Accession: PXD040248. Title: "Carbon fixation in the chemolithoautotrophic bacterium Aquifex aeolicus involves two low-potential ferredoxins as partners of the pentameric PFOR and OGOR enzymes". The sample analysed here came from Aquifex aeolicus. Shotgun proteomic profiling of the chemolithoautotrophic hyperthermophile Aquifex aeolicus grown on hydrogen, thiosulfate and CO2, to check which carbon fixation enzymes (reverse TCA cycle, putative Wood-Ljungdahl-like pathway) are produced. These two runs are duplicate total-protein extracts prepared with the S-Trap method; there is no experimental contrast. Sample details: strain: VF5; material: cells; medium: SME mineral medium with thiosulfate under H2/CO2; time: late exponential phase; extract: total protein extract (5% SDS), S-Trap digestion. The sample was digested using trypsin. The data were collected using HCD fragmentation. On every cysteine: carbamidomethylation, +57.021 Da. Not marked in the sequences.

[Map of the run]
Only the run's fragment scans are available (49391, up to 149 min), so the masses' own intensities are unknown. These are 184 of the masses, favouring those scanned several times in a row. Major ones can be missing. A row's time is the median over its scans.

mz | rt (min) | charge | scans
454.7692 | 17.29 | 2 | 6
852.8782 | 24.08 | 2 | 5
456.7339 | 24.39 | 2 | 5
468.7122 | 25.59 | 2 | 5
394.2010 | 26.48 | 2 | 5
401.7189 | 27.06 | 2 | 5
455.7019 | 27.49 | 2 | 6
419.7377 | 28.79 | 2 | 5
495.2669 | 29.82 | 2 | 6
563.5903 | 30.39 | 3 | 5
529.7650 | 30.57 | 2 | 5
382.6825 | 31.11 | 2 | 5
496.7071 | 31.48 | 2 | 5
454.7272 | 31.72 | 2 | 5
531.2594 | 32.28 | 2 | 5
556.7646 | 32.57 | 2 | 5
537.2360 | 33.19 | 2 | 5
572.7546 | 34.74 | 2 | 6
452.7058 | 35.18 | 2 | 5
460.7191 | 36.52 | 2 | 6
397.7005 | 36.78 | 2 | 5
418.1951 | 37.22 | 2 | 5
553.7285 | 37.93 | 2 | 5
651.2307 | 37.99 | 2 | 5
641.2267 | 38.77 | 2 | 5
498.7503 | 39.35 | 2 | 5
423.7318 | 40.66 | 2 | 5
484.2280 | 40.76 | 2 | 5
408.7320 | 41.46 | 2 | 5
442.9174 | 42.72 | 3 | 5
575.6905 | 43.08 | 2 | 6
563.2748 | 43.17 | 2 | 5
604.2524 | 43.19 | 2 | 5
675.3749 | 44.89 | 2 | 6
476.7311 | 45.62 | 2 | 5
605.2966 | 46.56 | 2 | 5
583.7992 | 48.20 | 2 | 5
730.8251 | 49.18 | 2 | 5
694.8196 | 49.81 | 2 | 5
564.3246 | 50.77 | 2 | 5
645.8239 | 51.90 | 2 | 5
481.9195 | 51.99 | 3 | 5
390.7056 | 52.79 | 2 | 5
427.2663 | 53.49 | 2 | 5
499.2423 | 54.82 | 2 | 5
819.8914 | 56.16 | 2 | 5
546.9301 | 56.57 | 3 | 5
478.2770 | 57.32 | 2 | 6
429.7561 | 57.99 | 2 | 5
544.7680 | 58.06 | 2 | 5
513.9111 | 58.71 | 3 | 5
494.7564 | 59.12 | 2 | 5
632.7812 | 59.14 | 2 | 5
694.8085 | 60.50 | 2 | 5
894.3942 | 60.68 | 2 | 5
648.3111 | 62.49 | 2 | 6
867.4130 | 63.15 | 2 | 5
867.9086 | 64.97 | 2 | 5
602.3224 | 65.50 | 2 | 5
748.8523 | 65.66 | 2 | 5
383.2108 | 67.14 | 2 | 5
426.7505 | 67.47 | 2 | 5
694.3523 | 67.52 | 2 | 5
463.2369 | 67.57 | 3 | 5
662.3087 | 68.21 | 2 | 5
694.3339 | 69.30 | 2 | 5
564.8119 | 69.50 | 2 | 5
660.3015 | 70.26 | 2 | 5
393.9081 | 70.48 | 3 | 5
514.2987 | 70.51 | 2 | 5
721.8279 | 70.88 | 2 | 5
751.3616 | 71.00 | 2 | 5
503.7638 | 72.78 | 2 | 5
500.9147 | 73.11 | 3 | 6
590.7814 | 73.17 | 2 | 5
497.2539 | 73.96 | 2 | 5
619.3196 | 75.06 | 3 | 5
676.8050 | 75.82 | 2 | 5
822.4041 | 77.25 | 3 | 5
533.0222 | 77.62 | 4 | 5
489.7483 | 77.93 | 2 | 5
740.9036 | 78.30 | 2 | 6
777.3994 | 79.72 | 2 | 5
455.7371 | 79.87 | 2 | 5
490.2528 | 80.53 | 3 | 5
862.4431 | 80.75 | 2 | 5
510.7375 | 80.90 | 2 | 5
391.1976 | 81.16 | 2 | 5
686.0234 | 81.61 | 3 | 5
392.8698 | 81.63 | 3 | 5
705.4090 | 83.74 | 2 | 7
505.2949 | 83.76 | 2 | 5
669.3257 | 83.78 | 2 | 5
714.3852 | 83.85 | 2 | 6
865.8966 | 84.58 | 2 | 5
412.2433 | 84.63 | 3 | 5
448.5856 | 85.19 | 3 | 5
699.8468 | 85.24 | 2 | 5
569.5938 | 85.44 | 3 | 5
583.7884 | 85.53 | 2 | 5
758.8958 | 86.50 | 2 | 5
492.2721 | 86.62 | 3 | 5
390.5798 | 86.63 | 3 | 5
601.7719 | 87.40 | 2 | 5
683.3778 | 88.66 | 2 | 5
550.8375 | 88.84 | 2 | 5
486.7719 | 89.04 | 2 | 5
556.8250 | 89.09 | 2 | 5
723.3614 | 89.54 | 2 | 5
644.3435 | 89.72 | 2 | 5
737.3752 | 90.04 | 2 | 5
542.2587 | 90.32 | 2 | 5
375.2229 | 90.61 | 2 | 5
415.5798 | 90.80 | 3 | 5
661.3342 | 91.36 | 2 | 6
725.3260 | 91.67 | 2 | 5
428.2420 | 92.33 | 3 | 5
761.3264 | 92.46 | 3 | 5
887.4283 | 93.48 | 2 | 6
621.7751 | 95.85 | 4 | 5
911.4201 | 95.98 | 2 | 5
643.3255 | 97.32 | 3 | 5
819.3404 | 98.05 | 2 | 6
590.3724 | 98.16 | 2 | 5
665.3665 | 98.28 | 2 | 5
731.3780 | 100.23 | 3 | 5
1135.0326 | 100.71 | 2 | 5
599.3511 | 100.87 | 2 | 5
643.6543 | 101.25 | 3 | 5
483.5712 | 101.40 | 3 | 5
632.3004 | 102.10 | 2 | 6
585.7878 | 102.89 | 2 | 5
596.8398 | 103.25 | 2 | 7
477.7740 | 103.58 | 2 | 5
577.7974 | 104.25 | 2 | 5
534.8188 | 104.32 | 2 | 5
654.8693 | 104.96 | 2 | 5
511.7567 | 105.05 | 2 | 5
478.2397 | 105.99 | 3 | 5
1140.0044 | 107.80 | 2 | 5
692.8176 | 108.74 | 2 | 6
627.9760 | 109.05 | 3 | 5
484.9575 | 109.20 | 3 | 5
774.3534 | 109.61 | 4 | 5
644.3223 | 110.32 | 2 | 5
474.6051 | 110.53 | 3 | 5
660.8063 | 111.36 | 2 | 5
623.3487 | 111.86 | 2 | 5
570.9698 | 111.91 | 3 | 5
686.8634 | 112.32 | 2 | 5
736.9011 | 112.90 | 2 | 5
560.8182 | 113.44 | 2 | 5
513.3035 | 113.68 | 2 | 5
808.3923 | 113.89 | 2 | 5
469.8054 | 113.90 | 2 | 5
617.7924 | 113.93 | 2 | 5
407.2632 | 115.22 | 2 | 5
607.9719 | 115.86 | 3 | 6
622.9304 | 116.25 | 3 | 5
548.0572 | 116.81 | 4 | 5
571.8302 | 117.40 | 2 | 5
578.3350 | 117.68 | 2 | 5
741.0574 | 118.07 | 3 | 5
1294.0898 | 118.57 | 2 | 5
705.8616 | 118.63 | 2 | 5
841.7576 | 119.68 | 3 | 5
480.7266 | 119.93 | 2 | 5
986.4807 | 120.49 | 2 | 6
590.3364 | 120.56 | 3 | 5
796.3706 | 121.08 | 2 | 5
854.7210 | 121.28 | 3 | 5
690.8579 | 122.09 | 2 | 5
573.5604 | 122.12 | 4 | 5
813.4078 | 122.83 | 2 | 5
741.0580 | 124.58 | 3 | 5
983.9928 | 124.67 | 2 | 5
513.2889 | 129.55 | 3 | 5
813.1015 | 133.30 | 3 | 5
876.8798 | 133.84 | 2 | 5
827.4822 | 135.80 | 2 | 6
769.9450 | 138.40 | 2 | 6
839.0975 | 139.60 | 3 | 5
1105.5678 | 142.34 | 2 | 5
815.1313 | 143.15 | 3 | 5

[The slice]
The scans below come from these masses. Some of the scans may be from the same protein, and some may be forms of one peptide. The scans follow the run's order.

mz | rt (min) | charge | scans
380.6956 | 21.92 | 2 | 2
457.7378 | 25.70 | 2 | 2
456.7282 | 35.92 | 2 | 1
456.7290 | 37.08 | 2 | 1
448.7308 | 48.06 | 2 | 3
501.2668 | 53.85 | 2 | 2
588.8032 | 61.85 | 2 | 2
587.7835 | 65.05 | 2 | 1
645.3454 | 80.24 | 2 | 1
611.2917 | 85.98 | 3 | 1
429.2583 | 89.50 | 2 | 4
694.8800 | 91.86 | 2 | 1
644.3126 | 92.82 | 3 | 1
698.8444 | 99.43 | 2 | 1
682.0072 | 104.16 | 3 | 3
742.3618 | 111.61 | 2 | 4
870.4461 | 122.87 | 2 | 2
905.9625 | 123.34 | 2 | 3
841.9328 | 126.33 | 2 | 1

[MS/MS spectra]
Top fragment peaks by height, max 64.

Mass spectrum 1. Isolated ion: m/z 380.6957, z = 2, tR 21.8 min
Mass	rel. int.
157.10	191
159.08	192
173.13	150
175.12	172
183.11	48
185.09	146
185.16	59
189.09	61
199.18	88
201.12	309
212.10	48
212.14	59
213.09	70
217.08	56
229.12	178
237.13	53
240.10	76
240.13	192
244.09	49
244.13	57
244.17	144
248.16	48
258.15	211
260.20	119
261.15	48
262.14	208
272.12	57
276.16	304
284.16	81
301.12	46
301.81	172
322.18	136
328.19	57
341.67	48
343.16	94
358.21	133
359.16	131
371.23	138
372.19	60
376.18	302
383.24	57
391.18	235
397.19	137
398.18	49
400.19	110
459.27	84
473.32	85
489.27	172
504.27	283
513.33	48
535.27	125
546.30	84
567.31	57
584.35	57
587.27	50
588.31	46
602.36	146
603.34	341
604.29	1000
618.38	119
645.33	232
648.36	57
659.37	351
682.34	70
Ion assignments: 604.29 -> y5; 376.18 -> y3; 262.14 -> y2; 157.10 -> b2; 489.27 -> y4; 359.16 -> y3-NH3; 343.16 -> internal DIN; 272.12 -> b3; 244.13 -> a3; 328.19 -> internal VDI; 587.27 -> y5-NH3
Top hit: GVDINDK, 90%
From: DNA-directed RNA polymerase subunit beta' (rpoC, O67763)

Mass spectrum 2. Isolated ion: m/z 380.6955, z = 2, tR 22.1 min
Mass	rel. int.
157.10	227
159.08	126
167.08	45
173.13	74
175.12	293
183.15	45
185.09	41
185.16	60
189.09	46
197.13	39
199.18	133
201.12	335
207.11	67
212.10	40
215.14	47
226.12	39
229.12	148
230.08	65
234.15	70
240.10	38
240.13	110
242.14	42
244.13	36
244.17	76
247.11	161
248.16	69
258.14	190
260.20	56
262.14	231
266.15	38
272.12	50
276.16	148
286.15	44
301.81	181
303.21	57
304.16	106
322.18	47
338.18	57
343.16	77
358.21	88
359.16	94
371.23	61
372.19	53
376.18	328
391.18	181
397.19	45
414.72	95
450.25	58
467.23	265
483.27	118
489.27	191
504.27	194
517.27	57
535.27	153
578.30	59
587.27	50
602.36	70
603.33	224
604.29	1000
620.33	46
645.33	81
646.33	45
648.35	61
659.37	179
The same precursor as scan 1 and at about the same time. The peaks in common include that scan's b2, b3, y2, y3, y4 and y5.
Ion assignments: 604.29 -> y5; 376.18 -> y3; 262.14 -> y2; 157.10 -> b2; 489.27 -> y4; 359.16 -> y3-NH3; 343.16 -> internal DIN; 272.12 -> b3; 587.27 -> y5-NH3; 244.13 -> a3
Top hit: GVDINDK, 90%
From: DNA-directed RNA polymerase subunit beta' (rpoC, O67763)

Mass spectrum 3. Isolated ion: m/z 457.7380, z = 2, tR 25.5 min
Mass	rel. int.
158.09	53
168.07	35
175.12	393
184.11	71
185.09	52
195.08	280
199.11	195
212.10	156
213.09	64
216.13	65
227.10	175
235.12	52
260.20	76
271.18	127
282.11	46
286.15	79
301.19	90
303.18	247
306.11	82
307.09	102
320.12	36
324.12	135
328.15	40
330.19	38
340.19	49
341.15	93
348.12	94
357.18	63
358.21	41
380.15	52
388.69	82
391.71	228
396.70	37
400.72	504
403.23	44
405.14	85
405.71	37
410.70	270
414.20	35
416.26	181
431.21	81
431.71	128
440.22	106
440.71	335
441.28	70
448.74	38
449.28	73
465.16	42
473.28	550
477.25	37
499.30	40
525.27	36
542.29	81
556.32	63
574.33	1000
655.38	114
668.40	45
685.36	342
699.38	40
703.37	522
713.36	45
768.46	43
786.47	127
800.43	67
Ion assignments: 574.33 -> y5; 473.28 -> y4; 703.37 -> y6; 400.72 -> y7 2+; 175.12 -> y1; 685.36 -> y6-H2O; 195.08 -> b2-NH3; 303.18 -> y2; 391.71 -> y7-H2O 2+; 199.11 -> internal PE-CO; 416.26 -> y3; 227.10 -> internal PE; 212.10 -> b2; 324.12 -> b3-NH3; 341.15 -> b3; 286.15 -> y2-NH3; 184.11 -> a2; 800.43 -> y7; 556.32 -> y5-H2O; 158.09 -> y1-NH3; 328.15 -> internal PET; 448.74 -> prec-H2O 2+
Top hit: NPETGLQR, 99%
From: DNA-directed RNA polymerase subunit beta' (rpoC, O67763)

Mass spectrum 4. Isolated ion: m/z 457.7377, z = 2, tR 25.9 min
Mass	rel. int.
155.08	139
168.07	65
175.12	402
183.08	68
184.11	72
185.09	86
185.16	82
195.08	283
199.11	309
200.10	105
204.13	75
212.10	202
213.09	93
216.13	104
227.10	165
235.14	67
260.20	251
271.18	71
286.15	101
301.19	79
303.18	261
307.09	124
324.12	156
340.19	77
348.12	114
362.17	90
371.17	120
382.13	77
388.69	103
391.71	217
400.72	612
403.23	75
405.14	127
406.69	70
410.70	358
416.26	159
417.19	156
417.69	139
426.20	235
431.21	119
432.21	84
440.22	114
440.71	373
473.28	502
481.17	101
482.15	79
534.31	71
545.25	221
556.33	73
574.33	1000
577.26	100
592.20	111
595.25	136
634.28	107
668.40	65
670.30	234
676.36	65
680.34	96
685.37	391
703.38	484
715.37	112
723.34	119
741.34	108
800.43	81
The same precursor as scan 3 and at about the same time. The peaks in common include scan 3's y1, y2, y3, y4, y5, y6, y7 and y7 2+.
Ion assignments: 574.33 -> y5; 400.72 -> y7 2+; 473.28 -> y4; 703.38 -> y6; 175.12 -> y1; 685.37 -> y6-H2O; 199.11 -> internal PE-CO; 195.08 -> b2-NH3; 303.18 -> y2; 391.71 -> y7-H2O 2+; 212.10 -> b2; 227.10 -> internal PE; 416.26 -> y3; 324.12 -> b3-NH3; 723.34 -> b7-NH3; 286.15 -> y2-NH3; 800.43 -> y7; 556.33 -> y5-H2O; 184.11 -> a2
Top hit: NPETGLQR, 99%
From: DNA-directed RNA polymerase subunit beta' (rpoC, O67763)

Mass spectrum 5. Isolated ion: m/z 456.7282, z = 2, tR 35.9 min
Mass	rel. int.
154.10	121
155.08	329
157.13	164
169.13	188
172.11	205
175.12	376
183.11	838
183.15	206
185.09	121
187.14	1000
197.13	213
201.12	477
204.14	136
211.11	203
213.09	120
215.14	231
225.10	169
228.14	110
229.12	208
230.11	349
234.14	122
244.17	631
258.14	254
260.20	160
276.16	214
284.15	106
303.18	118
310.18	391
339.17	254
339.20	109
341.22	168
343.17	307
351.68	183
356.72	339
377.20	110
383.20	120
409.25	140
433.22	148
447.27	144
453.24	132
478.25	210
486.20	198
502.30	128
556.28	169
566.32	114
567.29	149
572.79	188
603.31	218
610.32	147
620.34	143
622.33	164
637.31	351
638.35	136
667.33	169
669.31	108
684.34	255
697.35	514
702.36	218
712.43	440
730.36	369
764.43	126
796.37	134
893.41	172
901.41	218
Ion assignments: 201.12 -> a2; 310.18 -> y2; 684.34 -> y5; 339.17 -> b3-H2O; 229.12 -> b2; 211.11 -> b2-H2O; 486.20 -> b4-H2O; 556.28 -> y4; 409.25 -> y3
Top hit: EVQM[Oxidation]VYK, 95%
From: DNA-directed RNA polymerase subunit beta' (rpoC, O67763)

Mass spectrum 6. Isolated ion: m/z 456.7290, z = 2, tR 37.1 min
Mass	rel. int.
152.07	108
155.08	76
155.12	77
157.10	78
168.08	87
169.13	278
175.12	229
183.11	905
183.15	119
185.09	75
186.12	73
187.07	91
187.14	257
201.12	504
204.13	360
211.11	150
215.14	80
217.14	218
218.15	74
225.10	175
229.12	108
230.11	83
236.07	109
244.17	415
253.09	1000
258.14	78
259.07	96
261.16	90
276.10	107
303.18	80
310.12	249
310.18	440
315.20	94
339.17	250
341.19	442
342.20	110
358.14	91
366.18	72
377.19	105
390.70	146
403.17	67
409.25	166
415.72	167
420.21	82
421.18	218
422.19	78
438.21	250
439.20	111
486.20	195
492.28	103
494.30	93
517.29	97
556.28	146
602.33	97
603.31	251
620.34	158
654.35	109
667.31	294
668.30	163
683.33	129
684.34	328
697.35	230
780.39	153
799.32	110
Same precursor as scan 5. Shared peaks include scan 5's b2, y2, y3, y4 and y5.
Ion assignments: 201.12 -> a2; 310.18 -> y2; 684.34 -> y5; 667.31 -> y5-NH3; 339.17 -> b3-H2O; 486.20 -> b4-H2O; 409.25 -> y3; 620.34 -> y5-CH4SO; 211.11 -> b2-H2O; 556.28 -> y4; 229.12 -> b2; 492.28 -> y4-CH4SO
Top hit: EVQM[Oxidation]VYK, 99%
From: DNA-directed RNA polymerase subunit beta' (rpoC, O67763)

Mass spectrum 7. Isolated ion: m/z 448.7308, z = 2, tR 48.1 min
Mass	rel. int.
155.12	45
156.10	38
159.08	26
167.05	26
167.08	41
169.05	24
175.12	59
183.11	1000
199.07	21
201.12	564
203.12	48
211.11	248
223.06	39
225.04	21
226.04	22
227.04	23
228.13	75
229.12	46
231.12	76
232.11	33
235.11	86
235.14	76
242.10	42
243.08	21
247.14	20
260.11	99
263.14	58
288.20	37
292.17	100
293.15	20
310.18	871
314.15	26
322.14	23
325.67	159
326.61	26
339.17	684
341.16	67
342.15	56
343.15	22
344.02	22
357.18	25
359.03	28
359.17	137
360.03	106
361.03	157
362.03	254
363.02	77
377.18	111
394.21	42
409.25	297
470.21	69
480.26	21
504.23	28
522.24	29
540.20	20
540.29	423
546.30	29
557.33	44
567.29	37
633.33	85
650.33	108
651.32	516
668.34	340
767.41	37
Against scan 5, the neutral mass is about 15.99 Da lighter. Recurring here: that scan's b2, y2 and y3. Shifted by that mass: that scan's y4 to 540.29, y5 to 668.34.
Ion assignments: 310.18 -> y2; 339.17 -> b3-H2O; 201.12 -> a2; 651.32 -> y5-NH3; 540.29 -> y4; 668.34 -> y5; 409.25 -> y3; 211.11 -> b2-H2O; 359.17 -> internal VQM; 292.17 -> y2-H2O; 260.11 -> internal QM; 235.14 -> internal VY-CO; 231.12 -> internal MV; 228.13 -> internal VQ; 470.21 -> b4-H2O; 263.14 -> internal VY; 203.12 -> internal MV-CO; 229.12 -> b2; 767.41 -> y6; 232.11 -> internal QM-CO; 522.24 -> internal QMVY; 357.18 -> b3; 293.15 -> y2-NH3
Top hit: EVQMVYK, 99%
From: DNA-directed RNA polymerase subunit beta' (rpoC, O67763)

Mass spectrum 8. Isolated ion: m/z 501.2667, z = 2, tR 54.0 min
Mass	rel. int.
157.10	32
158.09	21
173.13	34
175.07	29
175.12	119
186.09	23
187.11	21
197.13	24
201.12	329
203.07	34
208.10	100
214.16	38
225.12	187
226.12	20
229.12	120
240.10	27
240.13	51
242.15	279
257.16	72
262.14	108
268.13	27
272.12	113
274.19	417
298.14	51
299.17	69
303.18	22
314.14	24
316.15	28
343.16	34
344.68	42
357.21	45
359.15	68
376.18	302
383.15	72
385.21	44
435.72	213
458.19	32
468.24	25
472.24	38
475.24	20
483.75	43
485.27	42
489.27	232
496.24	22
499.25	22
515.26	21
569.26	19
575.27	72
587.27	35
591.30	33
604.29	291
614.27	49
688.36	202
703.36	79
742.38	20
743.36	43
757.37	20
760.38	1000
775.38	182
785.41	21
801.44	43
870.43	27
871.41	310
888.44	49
Against scan 1, this peptide measures about 241.14 Da heavier. The peaks in common include scan 1's y2, y3, y4 and y5.
Ion assignments: 760.38 -> y7; 201.12 -> internal DI-CO; 871.41 -> y8-NH3; 376.18 -> y3; 604.29 -> y5; 242.15 -> b2; 489.27 -> y4; 435.72 -> y8-H2O 2+; 225.12 -> b2-NH3; 229.12 -> internal DI; 272.12 -> internal GVD; 262.14 -> y2; 703.36 -> y6; 299.17 -> b3; 359.15 -> y3-NH3; 888.44 -> y8; 385.21 -> internal GVDI; 743.36 -> y7-NH3; 472.24 -> y4-NH3; 214.16 -> a2; 587.27 -> y5-NH3; 343.16 -> internal DIN; 458.19 -> internal DIND; 157.10 -> internal GV; 870.43 -> y8-H2O; 186.09 -> internal QG; 496.24 -> b5-NH3; 158.09 -> internal QG-CO; 742.38 -> y7-H2O
Top hit: LQGVDINDK, 99%
From: DNA-directed RNA polymerase subunit beta' (rpoC, O67763)

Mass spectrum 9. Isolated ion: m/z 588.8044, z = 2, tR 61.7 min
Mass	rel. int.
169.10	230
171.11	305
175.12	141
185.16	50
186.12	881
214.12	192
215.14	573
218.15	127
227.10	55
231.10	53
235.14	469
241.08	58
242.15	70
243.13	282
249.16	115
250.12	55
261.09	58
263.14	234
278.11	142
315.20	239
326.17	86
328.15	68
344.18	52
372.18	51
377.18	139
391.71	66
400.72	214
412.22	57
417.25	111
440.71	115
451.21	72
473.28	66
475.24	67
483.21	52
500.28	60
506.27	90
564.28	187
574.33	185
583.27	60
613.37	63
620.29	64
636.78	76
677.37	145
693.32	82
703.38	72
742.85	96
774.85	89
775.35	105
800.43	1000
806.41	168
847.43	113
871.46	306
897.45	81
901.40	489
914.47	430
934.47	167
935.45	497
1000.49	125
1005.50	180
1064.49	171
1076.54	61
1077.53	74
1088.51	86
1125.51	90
Relative to scan 3, this peptide measures about 262.13 Da heavier. Shared peaks include that scan's y1, y4, y5, y6, y7 and y7 2+.
Ion assignments: 800.43 -> y7; 235.14 -> a2; 914.47 -> y8; 263.14 -> b2; 400.72 -> y7 2+; 574.33 -> y5; 175.12 -> y1; 377.18 -> b3; 897.45 -> y8-NH3; 1077.53 -> y9; 703.38 -> y6; 328.15 -> internal PET; 473.28 -> y4; 391.71 -> y7-H2O 2+
Top hit: VYNPETGLQR, 99%
From: DNA-directed RNA polymerase subunit beta' (rpoC, O67763)

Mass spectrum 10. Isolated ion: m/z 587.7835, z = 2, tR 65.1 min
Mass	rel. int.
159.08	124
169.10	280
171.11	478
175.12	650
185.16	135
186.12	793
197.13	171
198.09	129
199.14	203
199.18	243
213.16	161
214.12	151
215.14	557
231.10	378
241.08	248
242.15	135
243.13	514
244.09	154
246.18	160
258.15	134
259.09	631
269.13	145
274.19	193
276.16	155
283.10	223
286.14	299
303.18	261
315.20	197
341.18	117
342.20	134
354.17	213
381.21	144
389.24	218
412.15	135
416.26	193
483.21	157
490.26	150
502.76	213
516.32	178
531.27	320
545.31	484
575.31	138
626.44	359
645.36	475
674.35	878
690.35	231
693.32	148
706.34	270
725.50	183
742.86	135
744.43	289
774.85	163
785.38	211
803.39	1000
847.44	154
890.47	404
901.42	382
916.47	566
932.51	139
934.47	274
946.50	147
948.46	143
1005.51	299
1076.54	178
Ion assignments: 803.39 -> y6; 674.35 -> y5; 175.12 -> y1; 259.09 -> b2; 916.47 -> y7; 545.31 -> y4; 231.10 -> a2; 303.18 -> y2; 241.08 -> b2-H2O; 354.17 -> b3-H2O; 785.38 -> y6-H2O; 416.26 -> y3; 483.21 -> b4-H2O
Top hit: EELEEEIQR, 99%
From: DNA-directed RNA polymerase subunit beta' (rpoC, O67763)

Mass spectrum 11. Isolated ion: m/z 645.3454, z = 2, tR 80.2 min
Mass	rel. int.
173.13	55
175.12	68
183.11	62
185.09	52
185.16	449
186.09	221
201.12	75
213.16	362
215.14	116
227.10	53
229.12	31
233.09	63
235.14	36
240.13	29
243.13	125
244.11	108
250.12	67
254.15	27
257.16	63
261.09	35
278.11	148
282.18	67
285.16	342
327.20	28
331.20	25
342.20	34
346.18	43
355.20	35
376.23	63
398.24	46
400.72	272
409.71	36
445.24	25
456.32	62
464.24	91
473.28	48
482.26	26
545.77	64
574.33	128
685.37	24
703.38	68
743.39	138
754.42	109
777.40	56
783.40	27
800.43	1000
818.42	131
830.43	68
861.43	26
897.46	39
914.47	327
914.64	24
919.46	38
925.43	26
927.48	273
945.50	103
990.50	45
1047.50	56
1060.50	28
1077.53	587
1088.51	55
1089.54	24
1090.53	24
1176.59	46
Relative to scan 9, this peptide measures about 113.08 Da heavier. Shared peaks include that scan's y1, y4, y5, y6, y7, y7 2+, y8 and y9. Moved by the same mass: scan 9's b2 to 376.23 (b3 here).
Ion assignments: 800.43 -> y7; 1077.53 -> y9; 185.16 -> a2; 213.16 -> b2; 914.47 -> y8; 400.72 -> y7 2+; 278.11 -> internal YN; 574.33 -> y5; 175.12 -> y1; 703.38 -> y6; 250.12 -> internal YN-CO; 376.23 -> b3; 227.10 -> internal PE; 473.28 -> y4; 1176.59 -> y10; 1060.50 -> y9-NH3; 783.40 -> y7-NH3; 685.37 -> y6-H2O
Top hit: IVYNPETGLQR, 99%
From: DNA-directed RNA polymerase subunit beta' (rpoC, O67763)

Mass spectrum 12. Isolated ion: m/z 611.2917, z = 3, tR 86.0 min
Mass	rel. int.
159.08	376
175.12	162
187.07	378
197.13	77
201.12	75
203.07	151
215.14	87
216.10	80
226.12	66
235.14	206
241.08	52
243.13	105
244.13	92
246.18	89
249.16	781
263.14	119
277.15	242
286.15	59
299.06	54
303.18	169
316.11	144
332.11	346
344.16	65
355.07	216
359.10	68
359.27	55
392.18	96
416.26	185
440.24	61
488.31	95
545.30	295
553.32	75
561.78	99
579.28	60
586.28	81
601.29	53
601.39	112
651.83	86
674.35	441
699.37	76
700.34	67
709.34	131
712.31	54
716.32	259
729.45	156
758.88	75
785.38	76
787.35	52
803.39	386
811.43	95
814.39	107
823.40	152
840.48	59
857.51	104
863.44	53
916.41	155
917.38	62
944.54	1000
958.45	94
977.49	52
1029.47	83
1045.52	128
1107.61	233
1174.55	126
Against scan 10, this peptide measures about 657.30 Da heavier. The peaks in common include scan 10's y1, y2, y3, y4, y5 and y6.
Ion assignments: 674.35 -> y5; 803.39 -> y6; 187.07 -> b2; 159.08 -> a2; 545.30 -> y4; 416.26 -> y3; 303.18 -> y2; 175.12 -> y1; 823.40 -> y13 2+; 316.11 -> b3; 709.34 -> y11 2+; 1045.52 -> y8; 1174.55 -> y9; 814.39 -> y13-H2O 2+; 651.83 -> y10 2+; 1029.47 -> b9; 785.38 -> y6-H2O; 758.88 -> y12 2+; 700.34 -> y11-H2O 2+; 286.15 -> y2-NH3; 787.35 -> b7
Top hit: GEEVDKEELEEEIQR, 99%
From: DNA-directed RNA polymerase subunit beta' (rpoC, O67763)

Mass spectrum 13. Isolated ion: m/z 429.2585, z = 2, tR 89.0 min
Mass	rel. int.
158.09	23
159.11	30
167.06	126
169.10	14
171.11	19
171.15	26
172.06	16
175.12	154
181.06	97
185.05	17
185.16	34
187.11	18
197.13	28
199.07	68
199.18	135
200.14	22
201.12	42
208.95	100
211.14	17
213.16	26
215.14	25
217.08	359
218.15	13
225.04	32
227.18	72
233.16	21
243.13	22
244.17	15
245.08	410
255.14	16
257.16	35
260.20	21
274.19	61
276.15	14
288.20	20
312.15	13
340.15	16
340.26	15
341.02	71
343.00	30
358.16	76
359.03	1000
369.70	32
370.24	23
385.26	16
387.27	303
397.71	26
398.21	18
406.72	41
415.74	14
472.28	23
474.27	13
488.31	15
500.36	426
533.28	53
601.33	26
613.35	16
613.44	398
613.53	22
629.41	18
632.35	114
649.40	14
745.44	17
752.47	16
Ion assignments: 500.36 -> y4; 245.08 -> b2; 613.44 -> y5; 217.08 -> a2; 387.27 -> y3; 175.12 -> y1; 199.18 -> internal LI-CO; 358.16 -> b3; 227.18 -> internal LI; 274.19 -> y2; 257.16 -> y2-NH3; 185.16 -> internal LV-CO; 213.16 -> internal LV; 215.14 -> internal EL-CO; 158.09 -> y1-NH3; 370.24 -> y3-NH3; 243.13 -> internal EL; 340.15 -> b3-H2O; 340.26 -> internal LIL
Top hit: DELILVR, 99%
From: DNA-directed RNA polymerase subunit beta' (rpoC, O67763)

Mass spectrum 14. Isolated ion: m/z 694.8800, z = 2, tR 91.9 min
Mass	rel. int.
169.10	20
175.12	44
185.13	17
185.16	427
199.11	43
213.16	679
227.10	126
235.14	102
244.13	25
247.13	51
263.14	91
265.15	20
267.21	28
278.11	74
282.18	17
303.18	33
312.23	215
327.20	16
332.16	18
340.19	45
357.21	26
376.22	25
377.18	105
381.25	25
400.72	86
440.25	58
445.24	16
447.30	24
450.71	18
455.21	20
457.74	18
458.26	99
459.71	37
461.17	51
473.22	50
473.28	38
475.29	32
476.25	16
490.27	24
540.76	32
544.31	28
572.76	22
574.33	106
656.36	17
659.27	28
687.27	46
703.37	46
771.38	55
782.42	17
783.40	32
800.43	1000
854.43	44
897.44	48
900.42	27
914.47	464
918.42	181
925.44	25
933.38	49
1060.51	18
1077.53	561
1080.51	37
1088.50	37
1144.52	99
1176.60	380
Compared with scan 11, this peptide measures about 99.07 Da heavier. The peaks in common include that scan's y4, y5, y6, y7, y7 2+, y8, y9 and y10. Moved by the same mass: scan 11's b2 to 312.23 (b3 here), b3 to 475.29 (b4 here).
Ion assignments: 800.43 -> y7; 213.16 -> b2; 1077.53 -> y9; 914.47 -> y8; 185.16 -> a2; 1176.60 -> y10; 312.23 -> b3; 227.10 -> internal PE; 574.33 -> y5; 377.18 -> internal VYN; 235.14 -> internal VY-CO; 263.14 -> internal VY; 400.72 -> y7 2+; 278.11 -> internal YN; 897.44 -> y8-NH3; 703.37 -> y6; 175.12 -> y1; 199.11 -> internal PE-CO; 473.28 -> y4; 303.18 -> y2; 783.40 -> y7-NH3; 475.29 -> b4; 376.22 -> internal IVY; 490.27 -> internal IVYN; 447.30 -> a4; 1060.51 -> y9-NH3; 457.74 -> y8 2+; 782.42 -> y7-H2O
Top hit: VIVYNPETGLQR, 99%
From: DNA-directed RNA polymerase subunit beta' (rpoC, O67763)
Probable second peptide in the scan: KDITPTDM[Oxidation]PELD [z=2] - 244.13 -> b2; 247.13 -> y2; 357.21 -> b3; 458.26 -> b4; 473.22 -> y4; 656.36 -> b6; 771.38 -> b7; 918.42 -> b8; 933.38 -> y8; 1144.52 -> b10

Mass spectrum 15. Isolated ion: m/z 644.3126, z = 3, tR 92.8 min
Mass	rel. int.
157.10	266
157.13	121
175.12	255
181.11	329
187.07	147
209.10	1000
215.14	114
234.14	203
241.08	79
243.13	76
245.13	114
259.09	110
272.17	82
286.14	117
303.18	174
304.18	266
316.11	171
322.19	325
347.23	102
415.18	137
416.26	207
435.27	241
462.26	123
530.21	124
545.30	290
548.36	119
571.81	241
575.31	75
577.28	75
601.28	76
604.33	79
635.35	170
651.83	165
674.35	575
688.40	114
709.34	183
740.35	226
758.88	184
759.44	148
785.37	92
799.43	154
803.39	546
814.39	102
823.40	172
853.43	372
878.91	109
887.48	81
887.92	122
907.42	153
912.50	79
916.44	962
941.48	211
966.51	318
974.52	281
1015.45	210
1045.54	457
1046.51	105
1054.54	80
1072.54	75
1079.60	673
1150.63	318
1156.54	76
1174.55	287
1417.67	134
Against scan 12, this peptide measures about 99.06 Da heavier. The peaks in common include scan 12's y4, y5, y6, y9, y10 2+, y11 2+, y12 2+ and y13 2+. Moved by the same mass: that scan's b3 to 415.18 (b4 here).
Ion assignments: 916.44 -> y15 2+; 674.35 -> y5; 803.39 -> y6; 545.30 -> y4; 1174.55 -> y9; 157.10 -> b2; 175.12 -> y1; 740.35 -> b7-NH3; 1015.45 -> b9; 416.26 -> y3; 758.88 -> y12 2+; 709.34 -> y11 2+; 303.18 -> y2; 823.40 -> y13 2+; 316.11 -> internal GEE; 651.83 -> y10 2+; 907.42 -> y15-H2O 2+; 187.07 -> internal GE; 415.18 -> b4; 1417.67 -> y11; 887.92 -> y14 2+; 286.14 -> b3; 215.14 -> internal EL-CO; 259.09 -> internal EE; 878.91 -> b15 2+; 814.39 -> y13-H2O 2+; 785.37 -> y6-H2O; 241.08 -> internal EE-H2O; 1156.54 -> y9-H2O; 243.13 -> internal EL
Top hit: VGEEVDKEELEEEIQR, 99%
From: DNA-directed RNA polymerase subunit beta' (rpoC, O67763)

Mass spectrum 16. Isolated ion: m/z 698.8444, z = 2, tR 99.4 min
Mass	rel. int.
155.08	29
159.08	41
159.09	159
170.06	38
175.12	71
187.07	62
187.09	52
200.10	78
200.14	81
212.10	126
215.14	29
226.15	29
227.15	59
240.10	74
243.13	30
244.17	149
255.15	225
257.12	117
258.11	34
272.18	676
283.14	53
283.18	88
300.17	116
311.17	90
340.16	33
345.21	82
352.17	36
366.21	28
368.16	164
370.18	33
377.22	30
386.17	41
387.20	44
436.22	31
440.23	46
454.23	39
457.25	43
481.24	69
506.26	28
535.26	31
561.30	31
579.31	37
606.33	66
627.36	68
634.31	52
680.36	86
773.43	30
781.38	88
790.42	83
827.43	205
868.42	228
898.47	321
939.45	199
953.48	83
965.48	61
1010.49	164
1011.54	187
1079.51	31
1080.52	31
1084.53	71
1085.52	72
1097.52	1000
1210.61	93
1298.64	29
Ion assignments: 1097.52 -> y10; 272.18 -> a2; 868.42 -> y7; 939.45 -> y8; 1010.49 -> y9; 159.09 -> W immonium; 300.17 -> b2; 1210.61 -> y11; 781.38 -> y6; 240.10 -> internal QE-H2O; 175.12 -> y1; 634.31 -> y5; 440.23 -> b4-H2O; 387.20 -> b3; 159.08 -> internal SA; 258.11 -> internal QE; 1080.52 -> y10-H2O 13C; 1079.51 -> y10-H2O; 377.22 -> y3; 506.26 -> y4
Top hit: WISAASFQETTR, 99%
From: DNA-directed RNA polymerase subunit beta' (rpoC, O67763)

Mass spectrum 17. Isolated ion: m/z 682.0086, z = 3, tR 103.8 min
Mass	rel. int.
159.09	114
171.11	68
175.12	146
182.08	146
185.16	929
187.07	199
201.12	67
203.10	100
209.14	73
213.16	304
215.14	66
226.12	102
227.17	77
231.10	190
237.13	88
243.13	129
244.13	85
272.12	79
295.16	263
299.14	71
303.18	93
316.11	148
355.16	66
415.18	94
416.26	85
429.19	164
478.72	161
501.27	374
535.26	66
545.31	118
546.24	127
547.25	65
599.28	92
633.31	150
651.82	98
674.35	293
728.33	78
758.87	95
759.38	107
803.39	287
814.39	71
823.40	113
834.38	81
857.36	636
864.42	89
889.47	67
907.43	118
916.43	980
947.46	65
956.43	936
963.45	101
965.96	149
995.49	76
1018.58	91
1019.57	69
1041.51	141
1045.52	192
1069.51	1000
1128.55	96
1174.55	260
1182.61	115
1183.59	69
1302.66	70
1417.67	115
Compared with scan 15, the neutral mass is about 113.09 Da heavier. Shared peaks include that scan's y5, y6, y9, y10 2+, y11, y12 2+, y13 2+ and y15 2+. Moved by the same mass: scan 15's b9 to 1128.55 (b10 here).
Ion assignments: 916.43 -> y15 2+; 185.16 -> a2; 213.16 -> b2; 674.35 -> y5; 803.39 -> y6; 1174.55 -> y9; 1045.52 -> y8; 965.96 -> y16 2+; 316.11 -> internal GEE; 175.12 -> y1; 907.43 -> y15-H2O 2+; 545.31 -> y4; 1417.67 -> y11; 823.40 -> y13 2+; 651.82 -> y10 2+; 1128.55 -> b10; 758.87 -> y12 2+; 415.18 -> internal VGEE; 303.18 -> y2; 416.26 -> y3; 814.39 -> y13-H2O 2+; 1302.66 -> y10
Top hit: LVGEEVDKEELEEEIQR, 99%
From: DNA-directed RNA polymerase subunit beta' (rpoC, O67763)

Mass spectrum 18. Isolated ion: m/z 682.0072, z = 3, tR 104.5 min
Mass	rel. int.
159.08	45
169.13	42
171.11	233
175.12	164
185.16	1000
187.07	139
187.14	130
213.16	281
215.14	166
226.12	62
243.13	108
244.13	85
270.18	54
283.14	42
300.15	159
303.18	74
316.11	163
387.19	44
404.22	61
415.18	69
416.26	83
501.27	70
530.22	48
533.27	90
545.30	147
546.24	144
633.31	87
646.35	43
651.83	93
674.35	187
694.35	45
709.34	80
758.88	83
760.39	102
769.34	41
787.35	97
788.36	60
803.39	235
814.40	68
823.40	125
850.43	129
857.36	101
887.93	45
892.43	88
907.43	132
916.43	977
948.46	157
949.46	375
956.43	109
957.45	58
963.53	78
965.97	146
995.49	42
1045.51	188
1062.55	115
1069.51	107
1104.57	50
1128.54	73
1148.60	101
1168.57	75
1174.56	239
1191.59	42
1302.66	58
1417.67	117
The same precursor as scan 17. Recurring here: that scan's y9, y10, y10 2+, y11, y12 2+, y13 2+, y15 2+ and y16 2+.
Ion assignments: 185.16 -> a2; 916.43 -> y15 2+; 213.16 -> b2; 1174.56 -> y9; 803.39 -> y6; 1045.51 -> y8; 674.35 -> y5; 215.14 -> internal EL-CO; 175.12 -> y1; 316.11 -> internal GEE; 545.30 -> y4; 965.97 -> y16 2+; 187.07 -> internal GE; 907.43 -> y15-H2O 2+; 823.40 -> y13 2+; 1417.67 -> y11; 243.13 -> internal EL; 651.83 -> y10 2+; 244.13 -> internal DK; 416.26 -> y3; 758.88 -> y12 2+; 709.34 -> y11 2+; 303.18 -> y2; 1128.54 -> b10; 415.18 -> internal VGEE; 814.40 -> y13-H2O 2+; 1302.66 -> y10; 957.45 -> y16-NH3 2+; 270.18 -> b3; 887.93 -> y14 2+; 159.08 -> internal GE-CO; 387.19 -> internal KEE
Top hit: LVGEEVDKEELEEEIQR, 99%
From: DNA-directed RNA polymerase subunit beta' (rpoC, O67763)

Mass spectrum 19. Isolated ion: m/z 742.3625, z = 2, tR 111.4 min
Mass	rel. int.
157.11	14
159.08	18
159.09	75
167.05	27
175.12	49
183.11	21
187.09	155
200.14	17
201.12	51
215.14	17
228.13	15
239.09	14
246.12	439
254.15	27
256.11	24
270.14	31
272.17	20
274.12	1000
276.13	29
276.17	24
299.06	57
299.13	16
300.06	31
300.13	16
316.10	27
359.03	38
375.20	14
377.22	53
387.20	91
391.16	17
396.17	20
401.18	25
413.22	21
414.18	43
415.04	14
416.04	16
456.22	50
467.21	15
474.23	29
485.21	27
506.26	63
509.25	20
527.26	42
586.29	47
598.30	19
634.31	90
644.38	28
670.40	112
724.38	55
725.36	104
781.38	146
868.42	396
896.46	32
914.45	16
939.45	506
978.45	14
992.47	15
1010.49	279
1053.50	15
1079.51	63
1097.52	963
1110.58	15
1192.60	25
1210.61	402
Compared with scan 16, the neutral mass is about 87.04 Da heavier. Recurring here: that scan's y4, y5, y6, y7, y8, y9, y10 and y11. Moved by the same mass: that scan's b2 to 387.20 (b3 here), b3 to 474.23 (b4 here).
Ion assignments: 274.12 -> b2; 1097.52 -> y10; 939.45 -> y8; 246.12 -> a2; 1210.61 -> y11; 868.42 -> y7; 1010.49 -> y9; 781.38 -> y6; 387.20 -> b3; 634.31 -> y5; 159.09 -> W immonium; 1079.51 -> y10-H2O; 506.26 -> y4; 377.22 -> y3; 201.12 -> internal IS; 456.22 -> b4-H2O; 175.12 -> y1; 527.26 -> b5-H2O; 276.13 -> internal FQ; 474.23 -> b4; 1192.60 -> y11-H2O; 256.11 -> b2-H2O; 276.17 -> y2; 183.11 -> internal IS-H2O; 598.30 -> b6-H2O; 159.08 -> internal SA; 157.11 -> y1-H2O
Top hit: SWISAASFQETTR, 99%
From: DNA-directed RNA polymerase subunit beta' (rpoC, O67763)

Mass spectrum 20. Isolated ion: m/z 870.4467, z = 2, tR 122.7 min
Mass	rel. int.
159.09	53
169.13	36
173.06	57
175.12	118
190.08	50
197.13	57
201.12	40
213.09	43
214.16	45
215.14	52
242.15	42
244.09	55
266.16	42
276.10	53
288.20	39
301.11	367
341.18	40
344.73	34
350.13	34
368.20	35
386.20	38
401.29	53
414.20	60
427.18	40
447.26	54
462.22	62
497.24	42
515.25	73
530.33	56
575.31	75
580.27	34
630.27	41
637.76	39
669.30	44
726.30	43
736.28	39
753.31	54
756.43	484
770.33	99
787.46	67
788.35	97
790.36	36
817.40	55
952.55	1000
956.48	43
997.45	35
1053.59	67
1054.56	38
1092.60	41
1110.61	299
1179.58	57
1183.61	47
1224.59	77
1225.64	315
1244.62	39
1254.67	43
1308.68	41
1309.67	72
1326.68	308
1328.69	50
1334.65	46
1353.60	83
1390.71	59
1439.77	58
Ion assignments: 952.55 -> y8; 756.43 -> y6; 301.11 -> b3; 1225.64 -> y11; 1326.68 -> y12; 1110.61 -> y10; 175.12 -> y1; 770.33 -> b8-H2O; 788.35 -> b8; 515.25 -> b5; 1309.67 -> y12-NH3; 1053.59 -> y9; 414.20 -> b4; 1439.77 -> y13; 197.13 -> internal PV; 173.06 -> b2; 530.33 -> y4; 244.09 -> internal DQ; 401.29 -> y3; 215.14 -> internal LT; 214.16 -> internal QL-CO; 669.30 -> b7-H2O; 242.15 -> internal QL; 497.24 -> b5-H2O; 1092.60 -> y10-H2O; 630.27 -> b6; 1308.68 -> y12-H2O; 288.20 -> y2; 386.20 -> a4; 169.13 -> internal PV-CO
Top hit: GDQLTDGTPVPEEILR, 99%
From: DNA-directed RNA polymerase subunit beta' (rpoC, O67763)

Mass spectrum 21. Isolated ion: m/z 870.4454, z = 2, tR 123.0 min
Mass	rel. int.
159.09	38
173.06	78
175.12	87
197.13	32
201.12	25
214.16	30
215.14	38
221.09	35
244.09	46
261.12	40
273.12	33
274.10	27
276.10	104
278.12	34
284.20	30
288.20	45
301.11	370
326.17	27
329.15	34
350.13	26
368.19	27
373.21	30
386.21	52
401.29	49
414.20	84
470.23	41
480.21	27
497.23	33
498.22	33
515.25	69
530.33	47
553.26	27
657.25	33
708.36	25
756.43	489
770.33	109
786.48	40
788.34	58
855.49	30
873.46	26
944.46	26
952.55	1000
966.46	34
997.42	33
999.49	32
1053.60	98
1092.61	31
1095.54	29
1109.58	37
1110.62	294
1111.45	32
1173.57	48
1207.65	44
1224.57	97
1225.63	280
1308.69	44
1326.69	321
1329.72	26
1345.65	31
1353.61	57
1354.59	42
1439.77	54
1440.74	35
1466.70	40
Same precursor as scan 20 and at about the same time. The peaks in common include that scan's y4, y6, y8, y9, y10, y11, y12 and y13.
Ion assignments: 952.55 -> y8; 756.43 -> y6; 301.11 -> b3; 1326.69 -> y12; 1110.62 -> y10; 1225.63 -> y11; 770.33 -> b8-H2O; 1053.60 -> y9; 175.12 -> y1; 414.20 -> b4; 173.06 -> b2; 515.25 -> b5; 788.34 -> b8; 1439.77 -> y13; 386.21 -> a4; 401.29 -> y3; 530.33 -> y4; 244.09 -> internal DQ; 288.20 -> y2; 1308.69 -> y12-H2O; 215.14 -> internal LT; 498.22 -> b5-NH3; 497.23 -> b5-H2O; 273.12 -> a3; 197.13 -> internal PV; 1092.61 -> y10-H2O; 855.49 -> y7; 274.10 -> internal TDG
Top hit: GDQLTDGTPVPEEILR, 99%
From: DNA-directed RNA polymerase subunit beta' (rpoC, O67763)

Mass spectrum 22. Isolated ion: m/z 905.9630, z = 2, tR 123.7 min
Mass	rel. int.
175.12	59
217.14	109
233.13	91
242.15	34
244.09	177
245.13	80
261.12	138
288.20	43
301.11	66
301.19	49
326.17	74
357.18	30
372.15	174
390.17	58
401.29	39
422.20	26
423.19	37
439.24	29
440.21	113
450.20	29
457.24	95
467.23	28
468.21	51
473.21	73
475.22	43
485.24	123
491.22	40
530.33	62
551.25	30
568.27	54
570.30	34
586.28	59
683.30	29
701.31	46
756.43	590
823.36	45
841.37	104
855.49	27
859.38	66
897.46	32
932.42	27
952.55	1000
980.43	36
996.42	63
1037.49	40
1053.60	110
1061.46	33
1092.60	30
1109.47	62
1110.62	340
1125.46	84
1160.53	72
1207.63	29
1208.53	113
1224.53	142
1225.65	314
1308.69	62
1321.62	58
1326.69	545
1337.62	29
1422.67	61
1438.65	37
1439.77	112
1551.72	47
Against scan 20, this peptide measures about 71.03 Da heavier. Shared peaks include that scan's y4, y6, y8, y9, y10, y11, y12 and y13. Shifted by that mass: scan 20's b2 to 244.09 (b3 here), b3 to 372.15 (b4 here), b4 to 485.24 (b5 here), b5 to 586.28 (b6 here), b6 to 701.31 (b7 here).
Ion assignments: 952.55 -> y8; 756.43 -> y6; 1326.69 -> y12; 1110.62 -> y10; 1225.65 -> y11; 244.09 -> b3; 372.15 -> b4; 485.24 -> b5; 1439.77 -> y13; 1053.60 -> y9; 841.37 -> b9-H2O; 457.24 -> a5; 326.17 -> internal VPE; 859.38 -> b9; 301.11 -> internal GDQ; 1308.69 -> y12-H2O; 530.33 -> y4; 586.28 -> b6; 175.12 -> y1; 568.27 -> b6-H2O; 468.21 -> b5-NH3; 701.31 -> b7; 288.20 -> y2; 1037.49 -> b11-H2O; 401.29 -> y3; 242.15 -> internal QL; 897.46 -> prec-NH3 2+; 1092.60 -> y10-H2O; 357.18 -> internal DQL; 1207.63 -> y11-H2O; 683.30 -> b7-H2O; 467.23 -> b5-H2O; 855.49 -> y7
Top hit: AGDQLTDGTPVPEEILR, 99%
From: DNA-directed RNA polymerase subunit beta' (rpoC, O67763)
Probable second peptide in the scan: M[Oxidation]IETIVETDDELMEK [z=2] - 390.17 -> b3; 491.22 -> b4; 980.43 -> y8; 1109.47 -> y9; 1208.53 -> y10; 1321.62 -> y11; 1422.67 -> y12

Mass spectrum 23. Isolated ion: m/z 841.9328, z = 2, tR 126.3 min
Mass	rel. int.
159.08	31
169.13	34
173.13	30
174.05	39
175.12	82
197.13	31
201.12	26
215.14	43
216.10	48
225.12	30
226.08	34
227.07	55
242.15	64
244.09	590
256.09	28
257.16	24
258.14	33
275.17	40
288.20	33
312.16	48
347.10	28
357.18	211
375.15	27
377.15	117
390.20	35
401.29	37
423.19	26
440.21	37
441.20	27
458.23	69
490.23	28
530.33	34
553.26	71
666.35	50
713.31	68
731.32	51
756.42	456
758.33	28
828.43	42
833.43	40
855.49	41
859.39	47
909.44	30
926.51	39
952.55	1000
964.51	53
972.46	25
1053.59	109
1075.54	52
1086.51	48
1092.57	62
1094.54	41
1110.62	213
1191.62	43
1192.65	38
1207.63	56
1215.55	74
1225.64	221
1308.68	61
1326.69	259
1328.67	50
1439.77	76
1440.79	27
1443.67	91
Relative to scan 21, this peptide measures about 57.03 Da lighter. The peaks in common include that scan's y6, y7, y8, y9, y10, y11, y12 and y13. Moved by the same mass: scan 21's b3 to 244.09 (b2 here), b4 to 357.18 (b3 here), b5 to 458.23 (b4 here), b8 to 731.32 (b7 here).
Ion assignments: 952.55 -> y8; 244.09 -> b2; 756.42 -> y6; 1326.69 -> y12; 1225.64 -> y11; 1110.62 -> y10; 357.18 -> b3; 1053.59 -> y9; 175.12 -> y1; 1439.77 -> y13; 458.23 -> b4; 713.31 -> b7-H2O; 242.15 -> internal QL; 1308.68 -> y12-H2O; 1207.63 -> y11-H2O; 227.07 -> b2-NH3; 731.32 -> b7; 216.10 -> a2; 215.14 -> internal LT; 855.49 -> y7; 833.43 -> prec-NH3 2+; 401.29 -> y3; 440.21 -> b4-H2O; 226.08 -> b2-H2O; 169.13 -> internal PV-CO; 530.33 -> y4; 288.20 -> y2; 197.13 -> internal PV; 159.08 -> internal GT; 909.44 -> b9-H2O; 441.20 -> b4-NH3; 375.15 -> internal TDGT
Top hit: DQLTDGTPVPEEILR, 99%
From: DNA-directed RNA polymerase subunit beta' (rpoC, O67763)

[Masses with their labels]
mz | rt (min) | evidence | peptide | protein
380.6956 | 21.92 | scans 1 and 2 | GVDINDK | rpoC
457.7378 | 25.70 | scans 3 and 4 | NPETGLQR | rpoC
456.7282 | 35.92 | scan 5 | EVQM[Oxidation]VYK | rpoC
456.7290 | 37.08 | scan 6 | EVQM[Oxidation]VYK | rpoC
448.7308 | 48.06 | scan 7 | EVQMVYK | rpoC
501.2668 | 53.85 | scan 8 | LQGVDINDK | rpoC
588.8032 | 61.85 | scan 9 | VYNPETGLQR | rpoC
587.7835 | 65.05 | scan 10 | EELEEEIQR | rpoC
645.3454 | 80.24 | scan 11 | IVYNPETGLQR | rpoC
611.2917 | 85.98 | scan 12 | GEEVDKEELEEEIQR | rpoC
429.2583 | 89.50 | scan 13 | DELILVR | rpoC
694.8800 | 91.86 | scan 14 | VIVYNPETGLQR | rpoC
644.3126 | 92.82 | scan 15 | VGEEVDKEELEEEIQR | rpoC
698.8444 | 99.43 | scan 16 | WISAASFQETTR | rpoC
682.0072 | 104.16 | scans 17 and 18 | LVGEEVDKEELEEEIQR | rpoC
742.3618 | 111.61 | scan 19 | SWISAASFQETTR | rpoC
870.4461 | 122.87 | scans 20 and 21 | GDQLTDGTPVPEEILR | rpoC
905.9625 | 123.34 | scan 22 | AGDQLTDGTPVPEEILR | rpoC
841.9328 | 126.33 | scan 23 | DQLTDGTPVPEEILR | rpoC

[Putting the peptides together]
- Scans 1, 2, 3, 4, 5, 6, 7, 8, 9, 10, 11, 12, 13, 14, 15, 16, 17, 18, 19, 20, 21, 22 and 23: 17 peptides of DNA-directed RNA polymerase subunit beta' (rpoC, O67763). These scans cover residues 1322-1328, 1360-1371, 1391-1407, 1421-1436, 1460-1476 and 1503-1515 of its 1574 residues.